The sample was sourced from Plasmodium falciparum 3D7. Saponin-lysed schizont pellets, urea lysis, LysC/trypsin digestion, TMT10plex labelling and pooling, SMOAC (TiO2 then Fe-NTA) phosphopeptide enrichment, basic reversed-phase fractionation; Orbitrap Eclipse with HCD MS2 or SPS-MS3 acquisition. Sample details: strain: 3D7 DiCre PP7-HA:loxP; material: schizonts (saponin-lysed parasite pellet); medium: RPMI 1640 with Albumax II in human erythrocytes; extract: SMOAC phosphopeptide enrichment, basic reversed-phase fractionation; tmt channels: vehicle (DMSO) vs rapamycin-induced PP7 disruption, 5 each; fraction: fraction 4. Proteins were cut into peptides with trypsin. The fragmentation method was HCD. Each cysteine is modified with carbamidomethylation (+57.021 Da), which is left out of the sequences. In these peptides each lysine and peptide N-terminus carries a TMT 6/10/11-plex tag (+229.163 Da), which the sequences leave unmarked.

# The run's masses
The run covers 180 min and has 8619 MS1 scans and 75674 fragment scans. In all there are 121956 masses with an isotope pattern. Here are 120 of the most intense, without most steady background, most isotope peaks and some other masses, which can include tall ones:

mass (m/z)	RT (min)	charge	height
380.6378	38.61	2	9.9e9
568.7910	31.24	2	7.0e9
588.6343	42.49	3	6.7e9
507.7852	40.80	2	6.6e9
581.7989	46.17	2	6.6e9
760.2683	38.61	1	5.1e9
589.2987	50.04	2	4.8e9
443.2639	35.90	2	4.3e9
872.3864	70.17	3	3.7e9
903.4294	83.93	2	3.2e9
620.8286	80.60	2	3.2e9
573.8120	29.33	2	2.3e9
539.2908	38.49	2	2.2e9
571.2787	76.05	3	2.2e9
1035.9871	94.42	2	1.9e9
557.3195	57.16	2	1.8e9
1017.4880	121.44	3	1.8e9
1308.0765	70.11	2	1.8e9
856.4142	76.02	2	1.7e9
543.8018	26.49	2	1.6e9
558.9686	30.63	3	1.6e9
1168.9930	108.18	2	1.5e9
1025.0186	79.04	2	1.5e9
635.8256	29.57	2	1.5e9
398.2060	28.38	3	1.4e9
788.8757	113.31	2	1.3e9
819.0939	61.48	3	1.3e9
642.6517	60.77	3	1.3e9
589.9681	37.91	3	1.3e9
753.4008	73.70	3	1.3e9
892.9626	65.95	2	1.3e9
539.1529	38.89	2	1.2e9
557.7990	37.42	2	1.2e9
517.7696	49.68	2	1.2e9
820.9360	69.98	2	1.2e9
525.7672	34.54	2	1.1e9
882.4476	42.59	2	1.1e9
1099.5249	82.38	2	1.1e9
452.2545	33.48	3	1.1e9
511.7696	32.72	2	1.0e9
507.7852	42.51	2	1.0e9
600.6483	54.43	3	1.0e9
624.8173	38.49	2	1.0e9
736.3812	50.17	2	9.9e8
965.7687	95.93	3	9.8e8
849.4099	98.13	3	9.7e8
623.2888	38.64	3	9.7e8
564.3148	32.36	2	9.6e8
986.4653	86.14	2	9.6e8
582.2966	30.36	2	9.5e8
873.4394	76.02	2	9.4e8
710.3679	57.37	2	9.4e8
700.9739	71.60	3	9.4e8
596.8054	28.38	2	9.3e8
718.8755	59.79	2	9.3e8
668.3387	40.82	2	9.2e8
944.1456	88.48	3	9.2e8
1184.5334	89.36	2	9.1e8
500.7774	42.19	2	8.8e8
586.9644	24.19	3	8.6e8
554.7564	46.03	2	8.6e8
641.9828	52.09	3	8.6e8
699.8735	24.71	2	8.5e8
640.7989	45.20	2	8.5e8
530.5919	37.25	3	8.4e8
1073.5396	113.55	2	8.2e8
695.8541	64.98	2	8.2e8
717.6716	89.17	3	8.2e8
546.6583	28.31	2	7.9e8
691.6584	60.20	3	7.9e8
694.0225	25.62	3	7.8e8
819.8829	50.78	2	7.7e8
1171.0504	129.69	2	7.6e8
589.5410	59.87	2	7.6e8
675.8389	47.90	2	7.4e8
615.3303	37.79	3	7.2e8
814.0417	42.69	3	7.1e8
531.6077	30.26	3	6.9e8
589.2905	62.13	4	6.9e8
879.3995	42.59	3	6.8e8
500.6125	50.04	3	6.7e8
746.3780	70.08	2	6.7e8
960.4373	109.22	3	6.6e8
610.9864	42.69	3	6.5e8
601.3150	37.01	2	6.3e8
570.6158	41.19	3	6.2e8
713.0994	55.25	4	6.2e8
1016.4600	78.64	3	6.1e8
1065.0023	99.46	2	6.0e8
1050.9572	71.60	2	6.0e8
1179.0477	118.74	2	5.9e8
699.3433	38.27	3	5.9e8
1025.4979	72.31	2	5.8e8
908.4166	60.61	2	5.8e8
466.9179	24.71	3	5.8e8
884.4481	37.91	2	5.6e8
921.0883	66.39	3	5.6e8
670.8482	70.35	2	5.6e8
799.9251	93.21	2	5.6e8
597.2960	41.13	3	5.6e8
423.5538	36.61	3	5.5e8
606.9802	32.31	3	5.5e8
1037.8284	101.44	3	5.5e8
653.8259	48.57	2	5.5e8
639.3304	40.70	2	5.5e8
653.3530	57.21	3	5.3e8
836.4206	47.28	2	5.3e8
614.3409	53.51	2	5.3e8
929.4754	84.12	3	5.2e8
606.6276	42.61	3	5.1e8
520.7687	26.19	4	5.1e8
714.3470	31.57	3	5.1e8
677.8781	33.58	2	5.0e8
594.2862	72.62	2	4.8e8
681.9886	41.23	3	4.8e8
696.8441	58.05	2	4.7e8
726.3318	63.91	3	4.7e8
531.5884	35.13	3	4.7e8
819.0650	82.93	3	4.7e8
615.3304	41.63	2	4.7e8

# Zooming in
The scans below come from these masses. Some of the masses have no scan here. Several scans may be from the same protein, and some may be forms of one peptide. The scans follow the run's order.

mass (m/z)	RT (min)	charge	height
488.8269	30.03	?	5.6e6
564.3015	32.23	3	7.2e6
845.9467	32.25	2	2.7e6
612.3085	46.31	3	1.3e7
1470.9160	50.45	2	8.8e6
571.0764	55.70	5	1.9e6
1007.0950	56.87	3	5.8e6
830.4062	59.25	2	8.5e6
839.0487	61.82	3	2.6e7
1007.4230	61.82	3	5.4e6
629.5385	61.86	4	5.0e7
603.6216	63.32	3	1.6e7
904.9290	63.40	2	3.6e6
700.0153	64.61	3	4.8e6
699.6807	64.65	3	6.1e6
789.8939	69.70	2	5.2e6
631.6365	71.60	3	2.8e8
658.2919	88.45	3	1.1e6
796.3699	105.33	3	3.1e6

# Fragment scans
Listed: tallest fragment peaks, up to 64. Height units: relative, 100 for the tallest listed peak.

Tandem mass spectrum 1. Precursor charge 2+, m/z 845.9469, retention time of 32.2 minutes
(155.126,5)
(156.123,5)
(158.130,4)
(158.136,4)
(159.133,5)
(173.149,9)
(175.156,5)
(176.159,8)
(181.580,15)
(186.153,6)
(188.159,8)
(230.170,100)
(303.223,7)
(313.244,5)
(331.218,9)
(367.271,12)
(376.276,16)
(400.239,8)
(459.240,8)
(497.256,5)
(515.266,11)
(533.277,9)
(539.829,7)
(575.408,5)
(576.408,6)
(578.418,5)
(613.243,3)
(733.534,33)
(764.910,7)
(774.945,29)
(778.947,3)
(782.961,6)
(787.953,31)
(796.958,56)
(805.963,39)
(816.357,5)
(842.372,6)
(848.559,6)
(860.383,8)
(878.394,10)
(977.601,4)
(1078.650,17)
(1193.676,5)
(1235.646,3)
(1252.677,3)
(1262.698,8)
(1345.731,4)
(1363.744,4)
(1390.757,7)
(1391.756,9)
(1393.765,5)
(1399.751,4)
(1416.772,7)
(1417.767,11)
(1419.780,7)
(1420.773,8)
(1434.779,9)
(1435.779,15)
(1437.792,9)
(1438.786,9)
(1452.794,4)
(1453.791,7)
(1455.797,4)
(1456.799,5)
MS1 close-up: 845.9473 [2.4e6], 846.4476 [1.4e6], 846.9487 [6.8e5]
Likeliest peptide: TS[Phospho]DTEDKK
Estimated confidence: firm, 99%
Other candidates: none found
Fragment ions: whole tag (230.170) | p-H3PO4++ (796.958) | y2 (733.534) | y5 (1078.650) | y1 (376.276) | b3-H3PO4 (515.266) | b1 (331.218) | b2-H3PO4 (400.239) | b6-H3PO4 (860.383) | y7-H3PO4 (1262.698) | a1 (303.223) | y5++ (539.829) | y3 (848.559) | y6 (1193.676) | y4 (977.601) | b3 (613.243)

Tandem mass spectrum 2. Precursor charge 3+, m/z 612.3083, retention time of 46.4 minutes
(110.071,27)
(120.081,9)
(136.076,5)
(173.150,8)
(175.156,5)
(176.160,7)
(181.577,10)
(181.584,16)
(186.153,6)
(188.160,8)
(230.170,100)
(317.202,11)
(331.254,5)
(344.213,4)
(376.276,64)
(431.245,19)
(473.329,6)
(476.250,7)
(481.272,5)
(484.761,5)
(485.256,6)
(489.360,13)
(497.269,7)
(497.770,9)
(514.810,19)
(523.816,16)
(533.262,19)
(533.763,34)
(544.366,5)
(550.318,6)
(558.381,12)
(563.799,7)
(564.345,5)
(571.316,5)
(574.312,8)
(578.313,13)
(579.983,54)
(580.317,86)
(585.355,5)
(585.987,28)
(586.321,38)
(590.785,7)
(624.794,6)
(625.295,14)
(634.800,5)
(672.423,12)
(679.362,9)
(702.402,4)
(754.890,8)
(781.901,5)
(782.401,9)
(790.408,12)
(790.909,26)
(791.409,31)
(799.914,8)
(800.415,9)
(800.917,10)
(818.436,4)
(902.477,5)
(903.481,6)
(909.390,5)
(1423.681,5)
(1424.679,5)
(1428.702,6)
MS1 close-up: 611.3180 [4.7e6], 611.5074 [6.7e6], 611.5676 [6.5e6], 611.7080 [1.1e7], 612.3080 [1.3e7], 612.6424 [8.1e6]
Likeliest peptide: SNFTRDDNS[Phospho]IK
Estimated confidence: firm, 99%
Other candidates: none found
Fragment ions: whole tag (230.170) | y8-H3PO4++ (580.317) | y1 (376.276) | b7++ (533.262) | b2 (431.245) | y2 (489.360) | b3 (578.313) | y3-H3PO4 (558.381) | y4-H3PO4 (672.423) | b1 (317.202) | b4 (679.362) | immonium F (120.081) | b9-H3PO4++ (624.794) | a3 (550.318) | y6-H3PO4 isotope (903.481) | y6-H3PO4 (902.477) | b5-NH3 (818.436)

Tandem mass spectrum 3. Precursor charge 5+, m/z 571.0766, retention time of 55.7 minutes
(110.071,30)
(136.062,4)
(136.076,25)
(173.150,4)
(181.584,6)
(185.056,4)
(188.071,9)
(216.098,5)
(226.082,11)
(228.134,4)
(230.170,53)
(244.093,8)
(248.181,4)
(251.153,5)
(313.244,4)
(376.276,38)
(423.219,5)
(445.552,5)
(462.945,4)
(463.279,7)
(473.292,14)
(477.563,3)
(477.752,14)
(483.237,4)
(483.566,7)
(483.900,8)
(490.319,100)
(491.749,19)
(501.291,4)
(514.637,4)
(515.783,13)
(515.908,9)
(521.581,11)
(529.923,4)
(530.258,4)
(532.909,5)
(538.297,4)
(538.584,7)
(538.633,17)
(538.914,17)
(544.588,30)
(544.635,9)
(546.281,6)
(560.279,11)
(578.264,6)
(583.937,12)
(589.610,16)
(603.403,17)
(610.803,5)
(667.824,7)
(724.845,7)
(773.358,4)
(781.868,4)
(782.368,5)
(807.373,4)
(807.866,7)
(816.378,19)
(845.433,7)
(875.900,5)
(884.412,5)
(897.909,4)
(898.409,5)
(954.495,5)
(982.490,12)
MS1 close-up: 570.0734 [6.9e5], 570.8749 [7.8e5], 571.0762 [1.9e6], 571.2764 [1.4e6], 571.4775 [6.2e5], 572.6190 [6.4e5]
Likeliest peptide: RDETNHHTNNNS[Phospho]YLNEINK
Estimated confidence: good, 90%
Other candidates: RDETNHHTNNNSY[Phospho]LNEINK - speculative, 5%
These differ only in where the modification sits.
Fragment ions (first sequence): y2 (490.319) | whole tag (230.170) | y1 (376.276) | immonium H (110.071) | immonium Y (136.076) | y11++ (816.378) | b6++ (491.749) | y3 (603.403) | y2-NH3 (473.292) | b6 (982.490) | b11+++ (521.581) | b7++ (560.279) | internal NE-H2O (226.082) | internal NE (244.093) | b10+++ isotope (483.900) | b10+++ (483.566) | b5 (845.433) | b9++ (667.824) | b10++ (724.845) | y11-NH3++ (807.866) | b13-H3PO4++ isotope (898.409) | b11++ isotope (782.368) | b9+++ (445.552) | a6 (954.495) | b5++ (423.219) | b2++ (251.153) | internal TN (216.098) | b8++ (610.803) | internal LN (228.134) | b13-H3PO4++ (897.909) | b11-NH3++ (773.358) | y11-H2O++ (807.373) | b11++ (781.868) | b6-NH3++ (483.237)

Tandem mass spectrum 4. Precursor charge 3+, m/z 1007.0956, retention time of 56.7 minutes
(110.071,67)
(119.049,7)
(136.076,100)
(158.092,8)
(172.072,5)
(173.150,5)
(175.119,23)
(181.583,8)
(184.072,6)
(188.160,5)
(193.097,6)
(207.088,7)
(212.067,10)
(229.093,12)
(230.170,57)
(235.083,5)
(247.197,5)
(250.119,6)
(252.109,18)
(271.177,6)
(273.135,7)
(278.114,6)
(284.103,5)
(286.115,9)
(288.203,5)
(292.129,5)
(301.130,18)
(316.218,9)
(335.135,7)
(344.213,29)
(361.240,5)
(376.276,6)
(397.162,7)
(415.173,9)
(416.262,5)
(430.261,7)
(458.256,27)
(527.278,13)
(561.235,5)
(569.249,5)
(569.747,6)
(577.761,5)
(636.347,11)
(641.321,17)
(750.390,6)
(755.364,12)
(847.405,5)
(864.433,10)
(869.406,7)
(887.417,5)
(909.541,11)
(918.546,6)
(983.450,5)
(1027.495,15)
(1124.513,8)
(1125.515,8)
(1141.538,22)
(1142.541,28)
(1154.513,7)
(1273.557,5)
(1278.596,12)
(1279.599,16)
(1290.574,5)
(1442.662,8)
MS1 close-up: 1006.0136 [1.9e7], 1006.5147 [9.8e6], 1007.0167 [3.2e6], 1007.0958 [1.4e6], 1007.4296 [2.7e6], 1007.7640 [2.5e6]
Likeliest peptide: NNS[Phospho]NNNNNGYYYHNYNNGYQIR
Estimated confidence: firm, 99%
Other candidates: none found
Fragment ions: immonium Y (136.076) | immonium H (110.071) | whole tag (230.170) | b1 (344.213) | y9 isotope (1142.541) | b2 (458.256) | y1 (175.119) | y9 (1141.538) | internal HN (252.109) | internal YH (301.130) | b4-H3PO4 (641.321) | y10 isotope (1279.599) | y8 (1027.495) | b3-H3PO4 (527.278) | b5-H3PO4 (755.364) | y10 (1278.596) | internal NN (229.093) | y5 (636.347) | y7 (864.433) | a1 (316.218) | internal YHN (415.173) | internal NNG (286.115) | y9-NH3 isotope (1125.515) | y9-NH3 (1124.513) | y1-NH3 (158.092) | internal NGY (335.135) | b9-H3PO4 (1154.513) | internal YH-CO (273.135) | a2 (430.261) | b6-H3PO4 (869.406) | internal NY-CO (250.119) | internal NY (278.114) | y6 (750.390) | y2-NH3 (271.177) | internal NG (172.072) | y2 (288.203) | internal YQ (292.129) | y3 (416.262) | y7-NH3 (847.405) | b7-H3PO4 (983.450)

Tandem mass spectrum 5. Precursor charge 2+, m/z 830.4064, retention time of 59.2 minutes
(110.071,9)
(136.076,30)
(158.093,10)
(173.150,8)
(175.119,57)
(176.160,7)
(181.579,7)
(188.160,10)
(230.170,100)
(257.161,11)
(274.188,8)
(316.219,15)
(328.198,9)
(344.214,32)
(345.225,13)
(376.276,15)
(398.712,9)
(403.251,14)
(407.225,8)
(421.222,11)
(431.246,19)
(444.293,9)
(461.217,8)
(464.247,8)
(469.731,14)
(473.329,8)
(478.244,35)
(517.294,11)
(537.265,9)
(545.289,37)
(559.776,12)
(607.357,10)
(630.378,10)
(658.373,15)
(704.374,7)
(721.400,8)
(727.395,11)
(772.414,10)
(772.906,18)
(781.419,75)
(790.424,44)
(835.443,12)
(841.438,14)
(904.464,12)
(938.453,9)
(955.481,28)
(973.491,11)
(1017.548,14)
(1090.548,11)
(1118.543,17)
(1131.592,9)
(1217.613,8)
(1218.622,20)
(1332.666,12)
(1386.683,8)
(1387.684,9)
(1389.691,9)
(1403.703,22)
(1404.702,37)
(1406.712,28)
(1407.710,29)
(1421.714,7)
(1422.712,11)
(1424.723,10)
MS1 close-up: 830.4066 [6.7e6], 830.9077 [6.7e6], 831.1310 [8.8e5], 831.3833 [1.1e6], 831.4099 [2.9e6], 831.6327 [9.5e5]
Likeliest peptide: NSNLS[Phospho]NNYVAVR
Estimated confidence: firm, 99%
Other candidates: none found
Fragment ions: whole tag (230.170) | p-H3PO4++ (781.419) | y1 (175.119) | b3 (545.289) | b1 (344.214) | immonium Y (136.076) | b7-H3PO4 (955.481) | y11-H3PO4 (1218.622) | b2 (431.246) | b8-H3PO4 (1118.543) | b4 (658.373) | a1 (316.219) | y9-H3PO4 (1017.548) | a2 (403.251) | b6-H3PO4 (841.438) | y3 (345.225) | y7 (835.443) | y8-H3PO4 (904.464) | b5-H3PO4 (727.395) | a3 (517.294) | y2-NH3 (257.161) | y1-NH3 (158.093) | a4 (630.378) | y5 (607.357) | y4 (444.293) | y3-NH3 (328.198) | y10-H3PO4 (1131.592) | y6 (721.400) | y2 (274.188) | b9-H3PO4 (1217.613) | y6-NH3 (704.374)

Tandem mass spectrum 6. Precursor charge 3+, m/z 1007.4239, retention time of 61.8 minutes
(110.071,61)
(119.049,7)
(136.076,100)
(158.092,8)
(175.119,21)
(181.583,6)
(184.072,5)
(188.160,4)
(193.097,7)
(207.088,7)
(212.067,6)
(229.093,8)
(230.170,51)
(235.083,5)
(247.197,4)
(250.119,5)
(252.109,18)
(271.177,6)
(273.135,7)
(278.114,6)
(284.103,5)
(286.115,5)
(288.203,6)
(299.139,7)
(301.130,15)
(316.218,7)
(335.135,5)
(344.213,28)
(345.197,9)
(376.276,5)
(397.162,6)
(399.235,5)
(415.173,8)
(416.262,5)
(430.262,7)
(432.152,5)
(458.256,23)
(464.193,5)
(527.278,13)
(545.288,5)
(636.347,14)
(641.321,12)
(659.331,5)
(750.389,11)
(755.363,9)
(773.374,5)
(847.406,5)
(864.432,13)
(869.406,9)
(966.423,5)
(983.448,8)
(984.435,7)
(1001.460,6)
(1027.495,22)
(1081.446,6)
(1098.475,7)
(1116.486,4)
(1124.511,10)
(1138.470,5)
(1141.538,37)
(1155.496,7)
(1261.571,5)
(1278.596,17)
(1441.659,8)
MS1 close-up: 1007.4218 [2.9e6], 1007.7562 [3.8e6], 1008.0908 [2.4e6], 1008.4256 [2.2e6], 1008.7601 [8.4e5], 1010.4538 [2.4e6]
Against scan 4, this peptide measures about 0.98 Da heavier. The peaks in common include that scan's y2, y3, y5, y6, y7, y8, y9 and y10.
Likeliest peptide: NNSNNNNN[Deamidated]GY[Phospho]YYHNYNNGYQIR
Estimated confidence: good, 85%
Other candidates: none found
Fragment ions: immonium Y (136.076) | immonium H (110.071) | whole tag (230.170) | y9 (1141.538) | b1 (344.213) | b2 (458.256) | y8 (1027.495) | y1 (175.119) | internal HN (252.109) | y10 (1278.596) | internal YH (301.130) | y5 (636.347) | y7 (864.432) | b3-H2O (527.278) | b4-H2O (641.321) | y6 (750.389) | y9-NH3 (1124.511) | b5-H2O (755.363) | b6-H2O (869.406) | y1-NH3 (158.092) | internal YHN (415.173) | b7-H2O (983.448) | y11 (1441.659) | internal NN (229.093) | a2 (430.262) | internal YH-CO (273.135) | b8-H2O (1098.475) | b7-NH3 (984.435) | a1 (316.218) | b9-H2O (1155.496) | internal NY (278.114) | b7 (1001.460) | y2 (288.203) | y2-NH3 (271.177) | internal NNG (286.115) | y7-NH3 (847.406) | b5 (773.374) | b4 (659.331) | y3 (416.262) | b3 (545.288) | y10-NH3 (1261.571) | internal NY-CO (250.119) | internal NGY (335.135) | y3-NH3 (399.235) | internal YYH (464.193) | b8 (1116.486)

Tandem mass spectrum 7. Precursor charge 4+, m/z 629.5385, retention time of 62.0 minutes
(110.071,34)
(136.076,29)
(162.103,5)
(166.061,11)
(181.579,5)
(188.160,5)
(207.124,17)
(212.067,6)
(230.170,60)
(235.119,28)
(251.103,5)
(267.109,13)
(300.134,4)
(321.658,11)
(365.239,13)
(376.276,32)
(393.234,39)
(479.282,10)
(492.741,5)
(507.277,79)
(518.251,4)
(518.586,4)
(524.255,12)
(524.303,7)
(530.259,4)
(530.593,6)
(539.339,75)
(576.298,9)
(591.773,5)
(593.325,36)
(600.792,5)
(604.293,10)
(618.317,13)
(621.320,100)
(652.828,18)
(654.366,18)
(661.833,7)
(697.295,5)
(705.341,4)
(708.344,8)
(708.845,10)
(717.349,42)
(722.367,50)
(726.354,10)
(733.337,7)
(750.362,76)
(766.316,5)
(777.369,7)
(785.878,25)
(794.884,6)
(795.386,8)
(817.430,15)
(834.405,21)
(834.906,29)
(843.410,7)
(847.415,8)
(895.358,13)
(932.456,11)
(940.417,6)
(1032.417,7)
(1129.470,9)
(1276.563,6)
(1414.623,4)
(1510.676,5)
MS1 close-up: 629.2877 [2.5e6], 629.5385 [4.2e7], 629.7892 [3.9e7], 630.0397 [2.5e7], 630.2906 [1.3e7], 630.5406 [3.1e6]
Likeliest peptide: YNNEPHES[Phospho]FRDYDYK
Estimated confidence: firm, 99%
Other candidates: none found
Fragment ions: b3 (621.320) | b2 (507.277) | b4 (750.362) | y2 (539.339) | whole tag (230.170) | a4 (722.367) | y9-H3PO4++ (717.349) | b1 (393.234) | a3 (593.325) | immonium H (110.071) | y1 (376.276) | y11-H3PO4++ isotope (834.906) | immonium Y (136.076) | internal PH (235.119) | y10-H3PO4++ (785.878) | y11-H3PO4++ (834.405) | y8-H3PO4++ (652.828) | y3 (654.366) | internal PH-CO (207.124) | y4 (817.430) | internal HE (267.109) | y7++ (618.317) | a1 (365.239) | y5 (932.456) | a2 (479.282) | b3-NH3 (604.293) | b5 (847.415) | b4-NH3 (733.337) | b6++ (492.741) | b8-H3PO4++ (591.773)

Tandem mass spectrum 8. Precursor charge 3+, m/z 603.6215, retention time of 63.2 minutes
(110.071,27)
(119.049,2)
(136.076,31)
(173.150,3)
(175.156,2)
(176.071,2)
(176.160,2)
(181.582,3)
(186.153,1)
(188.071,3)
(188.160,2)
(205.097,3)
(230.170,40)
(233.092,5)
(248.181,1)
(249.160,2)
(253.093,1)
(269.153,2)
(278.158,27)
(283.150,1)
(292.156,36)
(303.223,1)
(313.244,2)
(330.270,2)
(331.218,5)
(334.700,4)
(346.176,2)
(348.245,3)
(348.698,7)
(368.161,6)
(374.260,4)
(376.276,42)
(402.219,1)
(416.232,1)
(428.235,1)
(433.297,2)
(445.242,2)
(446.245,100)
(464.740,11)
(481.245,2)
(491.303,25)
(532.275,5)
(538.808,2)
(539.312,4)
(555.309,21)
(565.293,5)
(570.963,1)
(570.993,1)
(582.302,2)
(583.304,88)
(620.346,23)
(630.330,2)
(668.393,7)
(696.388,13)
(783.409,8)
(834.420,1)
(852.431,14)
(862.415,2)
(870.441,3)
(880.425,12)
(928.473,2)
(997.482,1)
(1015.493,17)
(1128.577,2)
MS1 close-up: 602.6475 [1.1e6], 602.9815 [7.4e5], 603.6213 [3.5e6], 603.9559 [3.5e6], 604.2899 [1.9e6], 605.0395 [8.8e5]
Likeliest peptide: TDHLYS[Phospho]YEDK
Estimated confidence: firm, 99%
Other candidates: none found
Fragment ions: b2 (446.245) | b3 (583.304) | y1 (376.276) | whole tag (230.170) | b3++ (292.156) | immonium Y (136.076) | immonium H (110.071) | y2 (491.303) | y3 (620.346) | a3 (555.309) | y6-H3PO4 (1015.493) | y5-H3PO4 (852.431) | b4 (696.388) | b6-H3PO4++ (464.740) | y4 (783.409) | b4++ (348.698) | a4 (668.393) | b1 (331.218) | b3-H2O (565.293) | b6-H3PO4 (928.473) | y7-H3PO4 (1128.577) | p-H3PO4+++ (570.963) | a1 (303.223) | b3-H2O++ (283.150) | internal DH (253.093) | b2-H2O (428.235)

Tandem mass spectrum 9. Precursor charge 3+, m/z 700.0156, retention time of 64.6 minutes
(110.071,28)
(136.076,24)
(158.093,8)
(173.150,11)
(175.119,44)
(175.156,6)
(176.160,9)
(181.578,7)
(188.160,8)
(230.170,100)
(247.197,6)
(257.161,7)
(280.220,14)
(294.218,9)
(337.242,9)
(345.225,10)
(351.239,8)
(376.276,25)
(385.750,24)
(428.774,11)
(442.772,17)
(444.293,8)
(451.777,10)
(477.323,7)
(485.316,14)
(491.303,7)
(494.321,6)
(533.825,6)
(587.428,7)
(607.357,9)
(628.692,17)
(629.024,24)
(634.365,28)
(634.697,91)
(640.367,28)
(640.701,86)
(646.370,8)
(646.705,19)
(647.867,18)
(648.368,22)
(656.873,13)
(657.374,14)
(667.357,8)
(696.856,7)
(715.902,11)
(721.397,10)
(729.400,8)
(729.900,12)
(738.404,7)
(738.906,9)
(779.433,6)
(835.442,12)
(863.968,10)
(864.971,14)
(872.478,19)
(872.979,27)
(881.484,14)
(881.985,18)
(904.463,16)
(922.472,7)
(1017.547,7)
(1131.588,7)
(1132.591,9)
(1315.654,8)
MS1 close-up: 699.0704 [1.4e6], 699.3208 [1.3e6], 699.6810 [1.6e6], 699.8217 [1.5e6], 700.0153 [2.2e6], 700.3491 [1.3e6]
Likeliest peptide: KNS[Phospho]NLS[Phospho]NNYVAVR isolated at M+1
Estimated confidence: firm, 99%
Other candidates: none found
Fragment ions: whole tag (230.170) | y1 (175.119) | b3-H3PO4++ (385.750) | immonium Y (136.076) | b4-H3PO4++ (442.772) | y8-H3PO4 (904.463) | y7 (835.442) | y3 (345.225) | y6 (721.397) | b1++ (294.218) | y10-H3PO4 isotope (1132.591) | y5 (607.357) | y1-NH3 (158.093) | y4 (444.293) | b2++ (351.239) | y9-H3PO4 (1017.547) | y10-H3PO4 (1131.588) | b8-H3PO4++ (696.856) | y2-NH3 (257.161) | b1 (587.428)

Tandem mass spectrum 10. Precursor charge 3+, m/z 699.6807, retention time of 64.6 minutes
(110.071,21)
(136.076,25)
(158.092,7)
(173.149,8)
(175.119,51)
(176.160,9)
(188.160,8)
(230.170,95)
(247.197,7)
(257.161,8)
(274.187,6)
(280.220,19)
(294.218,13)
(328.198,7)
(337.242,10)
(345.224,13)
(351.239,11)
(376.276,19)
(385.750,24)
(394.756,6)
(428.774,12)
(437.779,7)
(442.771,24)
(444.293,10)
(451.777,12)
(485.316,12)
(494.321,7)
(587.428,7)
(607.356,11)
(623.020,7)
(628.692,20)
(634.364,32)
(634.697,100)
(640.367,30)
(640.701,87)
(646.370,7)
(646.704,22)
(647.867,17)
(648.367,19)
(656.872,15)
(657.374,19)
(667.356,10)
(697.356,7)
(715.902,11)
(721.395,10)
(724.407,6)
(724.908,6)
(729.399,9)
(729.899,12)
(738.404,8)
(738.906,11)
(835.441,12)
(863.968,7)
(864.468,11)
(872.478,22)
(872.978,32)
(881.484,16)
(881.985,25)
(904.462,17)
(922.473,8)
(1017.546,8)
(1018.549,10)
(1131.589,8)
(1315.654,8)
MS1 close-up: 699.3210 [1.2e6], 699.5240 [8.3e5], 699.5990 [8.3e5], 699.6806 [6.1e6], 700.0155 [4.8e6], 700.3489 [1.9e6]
Compared with scan 5, this peptide measures about 437.22 Da heavier. Recurring here: that scan's y1, y2, y3, y4, y5, y6 and y7.
Likeliest peptide: KNS[Phospho]NLS[Phospho]NNYVAVR
Estimated confidence: firm, 99%
Other candidates: none found
Fragment ions: whole tag (230.170) | y1 (175.119) | immonium Y (136.076) | b3-H3PO4++ (385.750) | b4-H3PO4++ (442.771) | y8-H3PO4 (904.462) | y3 (345.224) | b1++ (294.218) | y7 (835.441) | b2++ (351.239) | y5 (607.356) | y6 (721.395) | y9-H3PO4 isotope (1018.549) | y4 (444.293) | y10-H3PO4 (1131.589) | y9-H3PO4 (1017.546) | y2-NH3 (257.161) | y1-NH3 (158.092) | y3-NH3 (328.198) | b1 (587.428) | y2 (274.187)

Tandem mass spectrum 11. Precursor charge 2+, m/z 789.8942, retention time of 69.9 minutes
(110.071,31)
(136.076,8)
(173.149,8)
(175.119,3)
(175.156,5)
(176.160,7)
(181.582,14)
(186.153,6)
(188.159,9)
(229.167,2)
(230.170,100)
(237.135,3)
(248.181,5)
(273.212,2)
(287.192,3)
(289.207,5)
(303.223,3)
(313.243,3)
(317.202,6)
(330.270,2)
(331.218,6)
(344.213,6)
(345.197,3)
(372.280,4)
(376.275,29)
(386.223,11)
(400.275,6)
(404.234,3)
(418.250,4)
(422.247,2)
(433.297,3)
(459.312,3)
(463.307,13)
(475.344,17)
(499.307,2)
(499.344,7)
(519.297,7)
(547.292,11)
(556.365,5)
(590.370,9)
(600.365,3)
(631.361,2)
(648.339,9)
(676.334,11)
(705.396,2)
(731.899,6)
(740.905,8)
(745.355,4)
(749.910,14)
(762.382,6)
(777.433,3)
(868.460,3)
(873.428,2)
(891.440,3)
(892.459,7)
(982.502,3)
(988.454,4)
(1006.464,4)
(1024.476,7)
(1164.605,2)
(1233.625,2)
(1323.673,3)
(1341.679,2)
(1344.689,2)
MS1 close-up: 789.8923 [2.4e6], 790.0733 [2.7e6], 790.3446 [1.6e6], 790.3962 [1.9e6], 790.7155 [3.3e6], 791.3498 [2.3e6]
Likeliest peptide: SS[Phospho]INYDDVK
Estimated confidence: firm, 98%
Other candidates: none found
Fragment ions: whole tag (230.170) | y1 (376.275) | y2 (475.344) | b2-H3PO4 (386.223) | y3 (590.370) | immonium Y (136.076) | p-H3PO4++ (740.905) | b1 (317.202) | a1 (289.207) | b7-H3PO4 (1006.464) | y5 (868.460) | y6 (982.502) | b6-H3PO4 (891.440) | y8-H3PO4 (1164.605) | y4 (705.396) | b3-H3PO4 (499.307)

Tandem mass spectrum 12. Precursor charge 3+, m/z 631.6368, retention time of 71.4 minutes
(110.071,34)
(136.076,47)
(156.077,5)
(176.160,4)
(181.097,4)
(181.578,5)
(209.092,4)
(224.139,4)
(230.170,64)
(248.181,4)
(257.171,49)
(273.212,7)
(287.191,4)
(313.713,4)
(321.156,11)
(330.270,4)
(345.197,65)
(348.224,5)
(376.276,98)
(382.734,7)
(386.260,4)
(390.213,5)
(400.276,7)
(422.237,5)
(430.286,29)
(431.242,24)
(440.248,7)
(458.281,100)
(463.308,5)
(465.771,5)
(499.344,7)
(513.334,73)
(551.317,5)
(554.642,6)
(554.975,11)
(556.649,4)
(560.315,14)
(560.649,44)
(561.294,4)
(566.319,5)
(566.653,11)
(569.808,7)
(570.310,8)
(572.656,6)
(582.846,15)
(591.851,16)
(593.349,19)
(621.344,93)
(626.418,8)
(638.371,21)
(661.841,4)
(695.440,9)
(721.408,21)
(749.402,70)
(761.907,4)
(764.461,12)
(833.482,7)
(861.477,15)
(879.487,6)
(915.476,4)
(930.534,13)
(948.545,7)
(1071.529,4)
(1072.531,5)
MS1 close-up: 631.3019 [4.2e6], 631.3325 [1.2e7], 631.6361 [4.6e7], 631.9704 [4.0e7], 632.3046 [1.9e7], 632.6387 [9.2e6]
Likeliest peptide: DIYQPSS[Phospho]S[Phospho]LHK
Estimated confidence: tentative, 60%
Other candidates: DIYQPS[Phospho]SS[Phospho]LHK - speculative, 35%
These differ only in where the modification sits.
Fragment ions (first sequence): b2 (458.281) | y1 (376.276) | b3 (621.344) | y2 (513.334) | b4 (749.402) | b1 (345.197) | whole tag (230.170) | y2++ (257.171) | immonium Y (136.076) | immonium H (110.071) | a2 (430.286) | a4 (721.408) | a3 (593.349) | y4-H3PO4 (695.440) | y3 (626.418) | y4-H3PO4++ (348.224) | b6-H2O (915.476) | y3++ (313.713)

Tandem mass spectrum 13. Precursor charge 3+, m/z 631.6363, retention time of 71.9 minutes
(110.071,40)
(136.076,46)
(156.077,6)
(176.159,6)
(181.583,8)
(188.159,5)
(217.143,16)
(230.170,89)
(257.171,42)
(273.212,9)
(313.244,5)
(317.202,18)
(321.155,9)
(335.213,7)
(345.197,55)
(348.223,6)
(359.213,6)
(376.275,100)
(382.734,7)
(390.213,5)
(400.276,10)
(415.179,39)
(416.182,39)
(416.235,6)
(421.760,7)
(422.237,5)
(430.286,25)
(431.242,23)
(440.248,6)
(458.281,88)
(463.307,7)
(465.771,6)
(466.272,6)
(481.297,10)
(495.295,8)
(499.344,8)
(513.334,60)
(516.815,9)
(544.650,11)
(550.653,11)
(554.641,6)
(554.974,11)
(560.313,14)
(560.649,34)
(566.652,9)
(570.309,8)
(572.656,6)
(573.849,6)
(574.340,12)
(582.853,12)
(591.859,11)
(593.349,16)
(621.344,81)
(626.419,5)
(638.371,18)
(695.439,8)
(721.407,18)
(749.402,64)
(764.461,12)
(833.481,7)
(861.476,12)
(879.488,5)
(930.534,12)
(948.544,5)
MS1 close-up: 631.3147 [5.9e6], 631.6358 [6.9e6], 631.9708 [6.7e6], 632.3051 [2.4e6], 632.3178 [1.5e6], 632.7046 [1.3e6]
Likeliest peptide: DIYQPSS[Phospho]S[Phospho]LHK
Estimated confidence: fair, 70%
Other candidates: DIYQPS[Phospho]SS[Phospho]LHK - speculative, 25%
These differ only in where the modification sits.
Fragment ions (first sequence): y1 (376.275) | whole tag (230.170) | b2 (458.281) | b3 (621.344) | b4 (749.402) | y2 (513.334) | b1 (345.197) | immonium Y (136.076) | y2++ (257.171) | immonium H (110.071) | a2 (430.286) | a1 (317.202) | a4 (721.407) | a3 (593.349) | y4-H3PO4 (695.439) | y4-H3PO4++ (348.223) | y3 (626.419)

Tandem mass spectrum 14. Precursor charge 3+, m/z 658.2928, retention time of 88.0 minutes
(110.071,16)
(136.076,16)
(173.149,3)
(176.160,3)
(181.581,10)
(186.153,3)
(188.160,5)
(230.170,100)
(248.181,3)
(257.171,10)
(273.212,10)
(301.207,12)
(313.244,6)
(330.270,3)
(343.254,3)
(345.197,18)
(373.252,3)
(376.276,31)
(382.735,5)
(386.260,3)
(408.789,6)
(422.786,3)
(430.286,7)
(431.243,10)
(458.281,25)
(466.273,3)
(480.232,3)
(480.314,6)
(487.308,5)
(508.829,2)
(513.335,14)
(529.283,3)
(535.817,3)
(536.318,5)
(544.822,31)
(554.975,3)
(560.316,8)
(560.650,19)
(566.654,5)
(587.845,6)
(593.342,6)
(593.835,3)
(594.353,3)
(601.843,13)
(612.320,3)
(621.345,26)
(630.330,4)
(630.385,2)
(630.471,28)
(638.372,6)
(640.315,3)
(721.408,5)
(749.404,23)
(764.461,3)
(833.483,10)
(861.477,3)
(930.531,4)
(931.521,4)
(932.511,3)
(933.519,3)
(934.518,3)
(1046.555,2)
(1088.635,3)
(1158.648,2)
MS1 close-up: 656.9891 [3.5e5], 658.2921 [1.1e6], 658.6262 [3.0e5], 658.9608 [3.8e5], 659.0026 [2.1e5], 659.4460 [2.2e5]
Likeliest peptide: DIYQPS[Phospho]S[Phospho]S[Phospho]LHK
Estimated confidence: good, 95%
Other candidates: none found
Fragment ions: whole tag (230.170) | y1 (376.276) | b3 (621.345) | b2 (458.281) | b4 (749.404) | b1 (345.197) | immonium H (110.071) | immonium Y (136.076) | y2 (513.335) | y2++ (257.171) | a2 (430.286) | a4 (721.408)

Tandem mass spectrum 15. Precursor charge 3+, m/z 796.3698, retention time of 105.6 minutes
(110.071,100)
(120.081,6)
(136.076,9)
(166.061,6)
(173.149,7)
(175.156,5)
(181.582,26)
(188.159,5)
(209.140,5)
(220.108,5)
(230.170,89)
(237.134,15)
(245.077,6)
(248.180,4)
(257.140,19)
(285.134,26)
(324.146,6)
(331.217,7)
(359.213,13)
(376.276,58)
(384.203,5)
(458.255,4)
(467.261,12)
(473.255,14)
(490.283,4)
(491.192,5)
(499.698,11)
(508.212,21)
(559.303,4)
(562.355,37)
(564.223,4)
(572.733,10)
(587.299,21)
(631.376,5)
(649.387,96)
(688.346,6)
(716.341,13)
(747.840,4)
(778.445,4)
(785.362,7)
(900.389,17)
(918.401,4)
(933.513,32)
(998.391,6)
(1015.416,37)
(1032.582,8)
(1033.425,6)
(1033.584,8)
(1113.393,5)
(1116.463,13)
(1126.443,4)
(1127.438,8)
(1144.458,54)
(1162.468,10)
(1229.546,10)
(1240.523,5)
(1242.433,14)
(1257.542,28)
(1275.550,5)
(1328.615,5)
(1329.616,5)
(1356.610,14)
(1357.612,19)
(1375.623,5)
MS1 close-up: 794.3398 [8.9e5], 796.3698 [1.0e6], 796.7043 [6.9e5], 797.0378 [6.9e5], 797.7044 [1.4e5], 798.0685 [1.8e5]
Likeliest peptide: ENNES[Phospho]DDEIVHFSWK
Estimated confidence: firm, 99%
Other candidates: none found
Fragment ions: immonium H (110.071) | y3 (649.387) | whole tag (230.170) | y1 (376.276) | b8-H3PO4 (1144.458) | b7-H3PO4 (1015.416) | y2 (562.355) | y5 (933.513) | b9-H3PO4 (1257.542) | internal HF (285.134) | b3 (587.299) | b10-H3PO4 isotope (1357.612) | internal HF-CO (257.140) | b6-H3PO4 (900.389) | internal VH (237.134) | b10-H3PO4 (1356.610) | b2 (473.255) | b8 (1242.433) | b4 (716.341) | b1 (359.213) | y5++ (467.261) | y6 isotope (1033.584) | y6 (1032.582) | a1 (331.217) | b5-H3PO4 (785.362) | immonium F (120.081) | a4 (688.346) | internal DE (245.077) | b7 (1113.393) | internal VHF (384.203) | internal VH-CO (209.140) | y3-H2O (631.376) | y4-H2O (778.445) | a3 (559.303) | y5-H2O++ (458.255)

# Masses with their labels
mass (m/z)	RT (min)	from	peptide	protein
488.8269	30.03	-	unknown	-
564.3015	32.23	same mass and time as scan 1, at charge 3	TS[Phospho]DTEDKK	Protein serine/threonine kinase-1 (Q8IL19)
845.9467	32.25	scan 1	TS[Phospho]DTEDKK	Protein serine/threonine kinase-1 (Q8IL19)
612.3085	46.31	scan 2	SNFTRDDNS[Phospho]IK	Protein serine/threonine kinase-1 (Q8IL19)
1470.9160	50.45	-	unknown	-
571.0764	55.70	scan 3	RDETNHHTNNNS[Phospho]YLNEINK (site uncertain)	Protein serine/threonine kinase-1 (Q8IL19)
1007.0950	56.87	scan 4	NNS[Phospho]NNNNNGYYYHNYNNGYQIR	Protein serine/threonine kinase-1 (Q8IL19)
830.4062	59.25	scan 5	NSNLS[Phospho]NNYVAVR	Protein serine/threonine kinase-1 (Q8IL19)
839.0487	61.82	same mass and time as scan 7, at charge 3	YNNEPHES[Phospho]FRDYDYK	Protein serine/threonine kinase-1 (Q8IL19)
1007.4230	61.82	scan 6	NNSNNNNN[Deamidated]GY[Phospho]YYHNYNNGYQIR	Protein serine/threonine kinase-1 (Q8IL19)
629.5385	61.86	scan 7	YNNEPHES[Phospho]FRDYDYK	Protein serine/threonine kinase-1 (Q8IL19)
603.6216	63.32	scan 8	TDHLYS[Phospho]YEDK	Protein serine/threonine kinase-1 (Q8IL19)
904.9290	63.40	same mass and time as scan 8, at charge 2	TDHLYS[Phospho]YEDK	Protein serine/threonine kinase-1 (Q8IL19)
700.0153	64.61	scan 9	KNS[Phospho]NLS[Phospho]NNYVAVR isolated at M+1	Protein serine/threonine kinase-1 (Q8IL19)
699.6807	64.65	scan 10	KNS[Phospho]NLS[Phospho]NNYVAVR	Protein serine/threonine kinase-1 (Q8IL19)
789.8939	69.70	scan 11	SS[Phospho]INYDDVK	Protein serine/threonine kinase-1 (Q8IL19)
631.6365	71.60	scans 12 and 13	DIYQPSS[Phospho]S[Phospho]LHK (site uncertain)	Protein serine/threonine kinase-1 (Q8IL19)
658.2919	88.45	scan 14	DIYQPS[Phospho]S[Phospho]S[Phospho]LHK	Protein serine/threonine kinase-1 (Q8IL19)
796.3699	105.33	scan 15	ENNES[Phospho]DDEIVHFSWK	Protein serine/threonine kinase-1 (Q8IL19)

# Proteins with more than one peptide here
- Scans 1, 2, 3, 4, 5, 6, 7, 8, 9, 10, 11, 12, 13, 14 and 15: 11 peptides of Protein serine/threonine kinase-1 (PF3D7_1445400, Q8IL19). These scans cover residues 55-76, 101-115, 264-274, 279-289, 299-308, 384-392, 415-446, 512-519 and 529-543 of its 881 residues.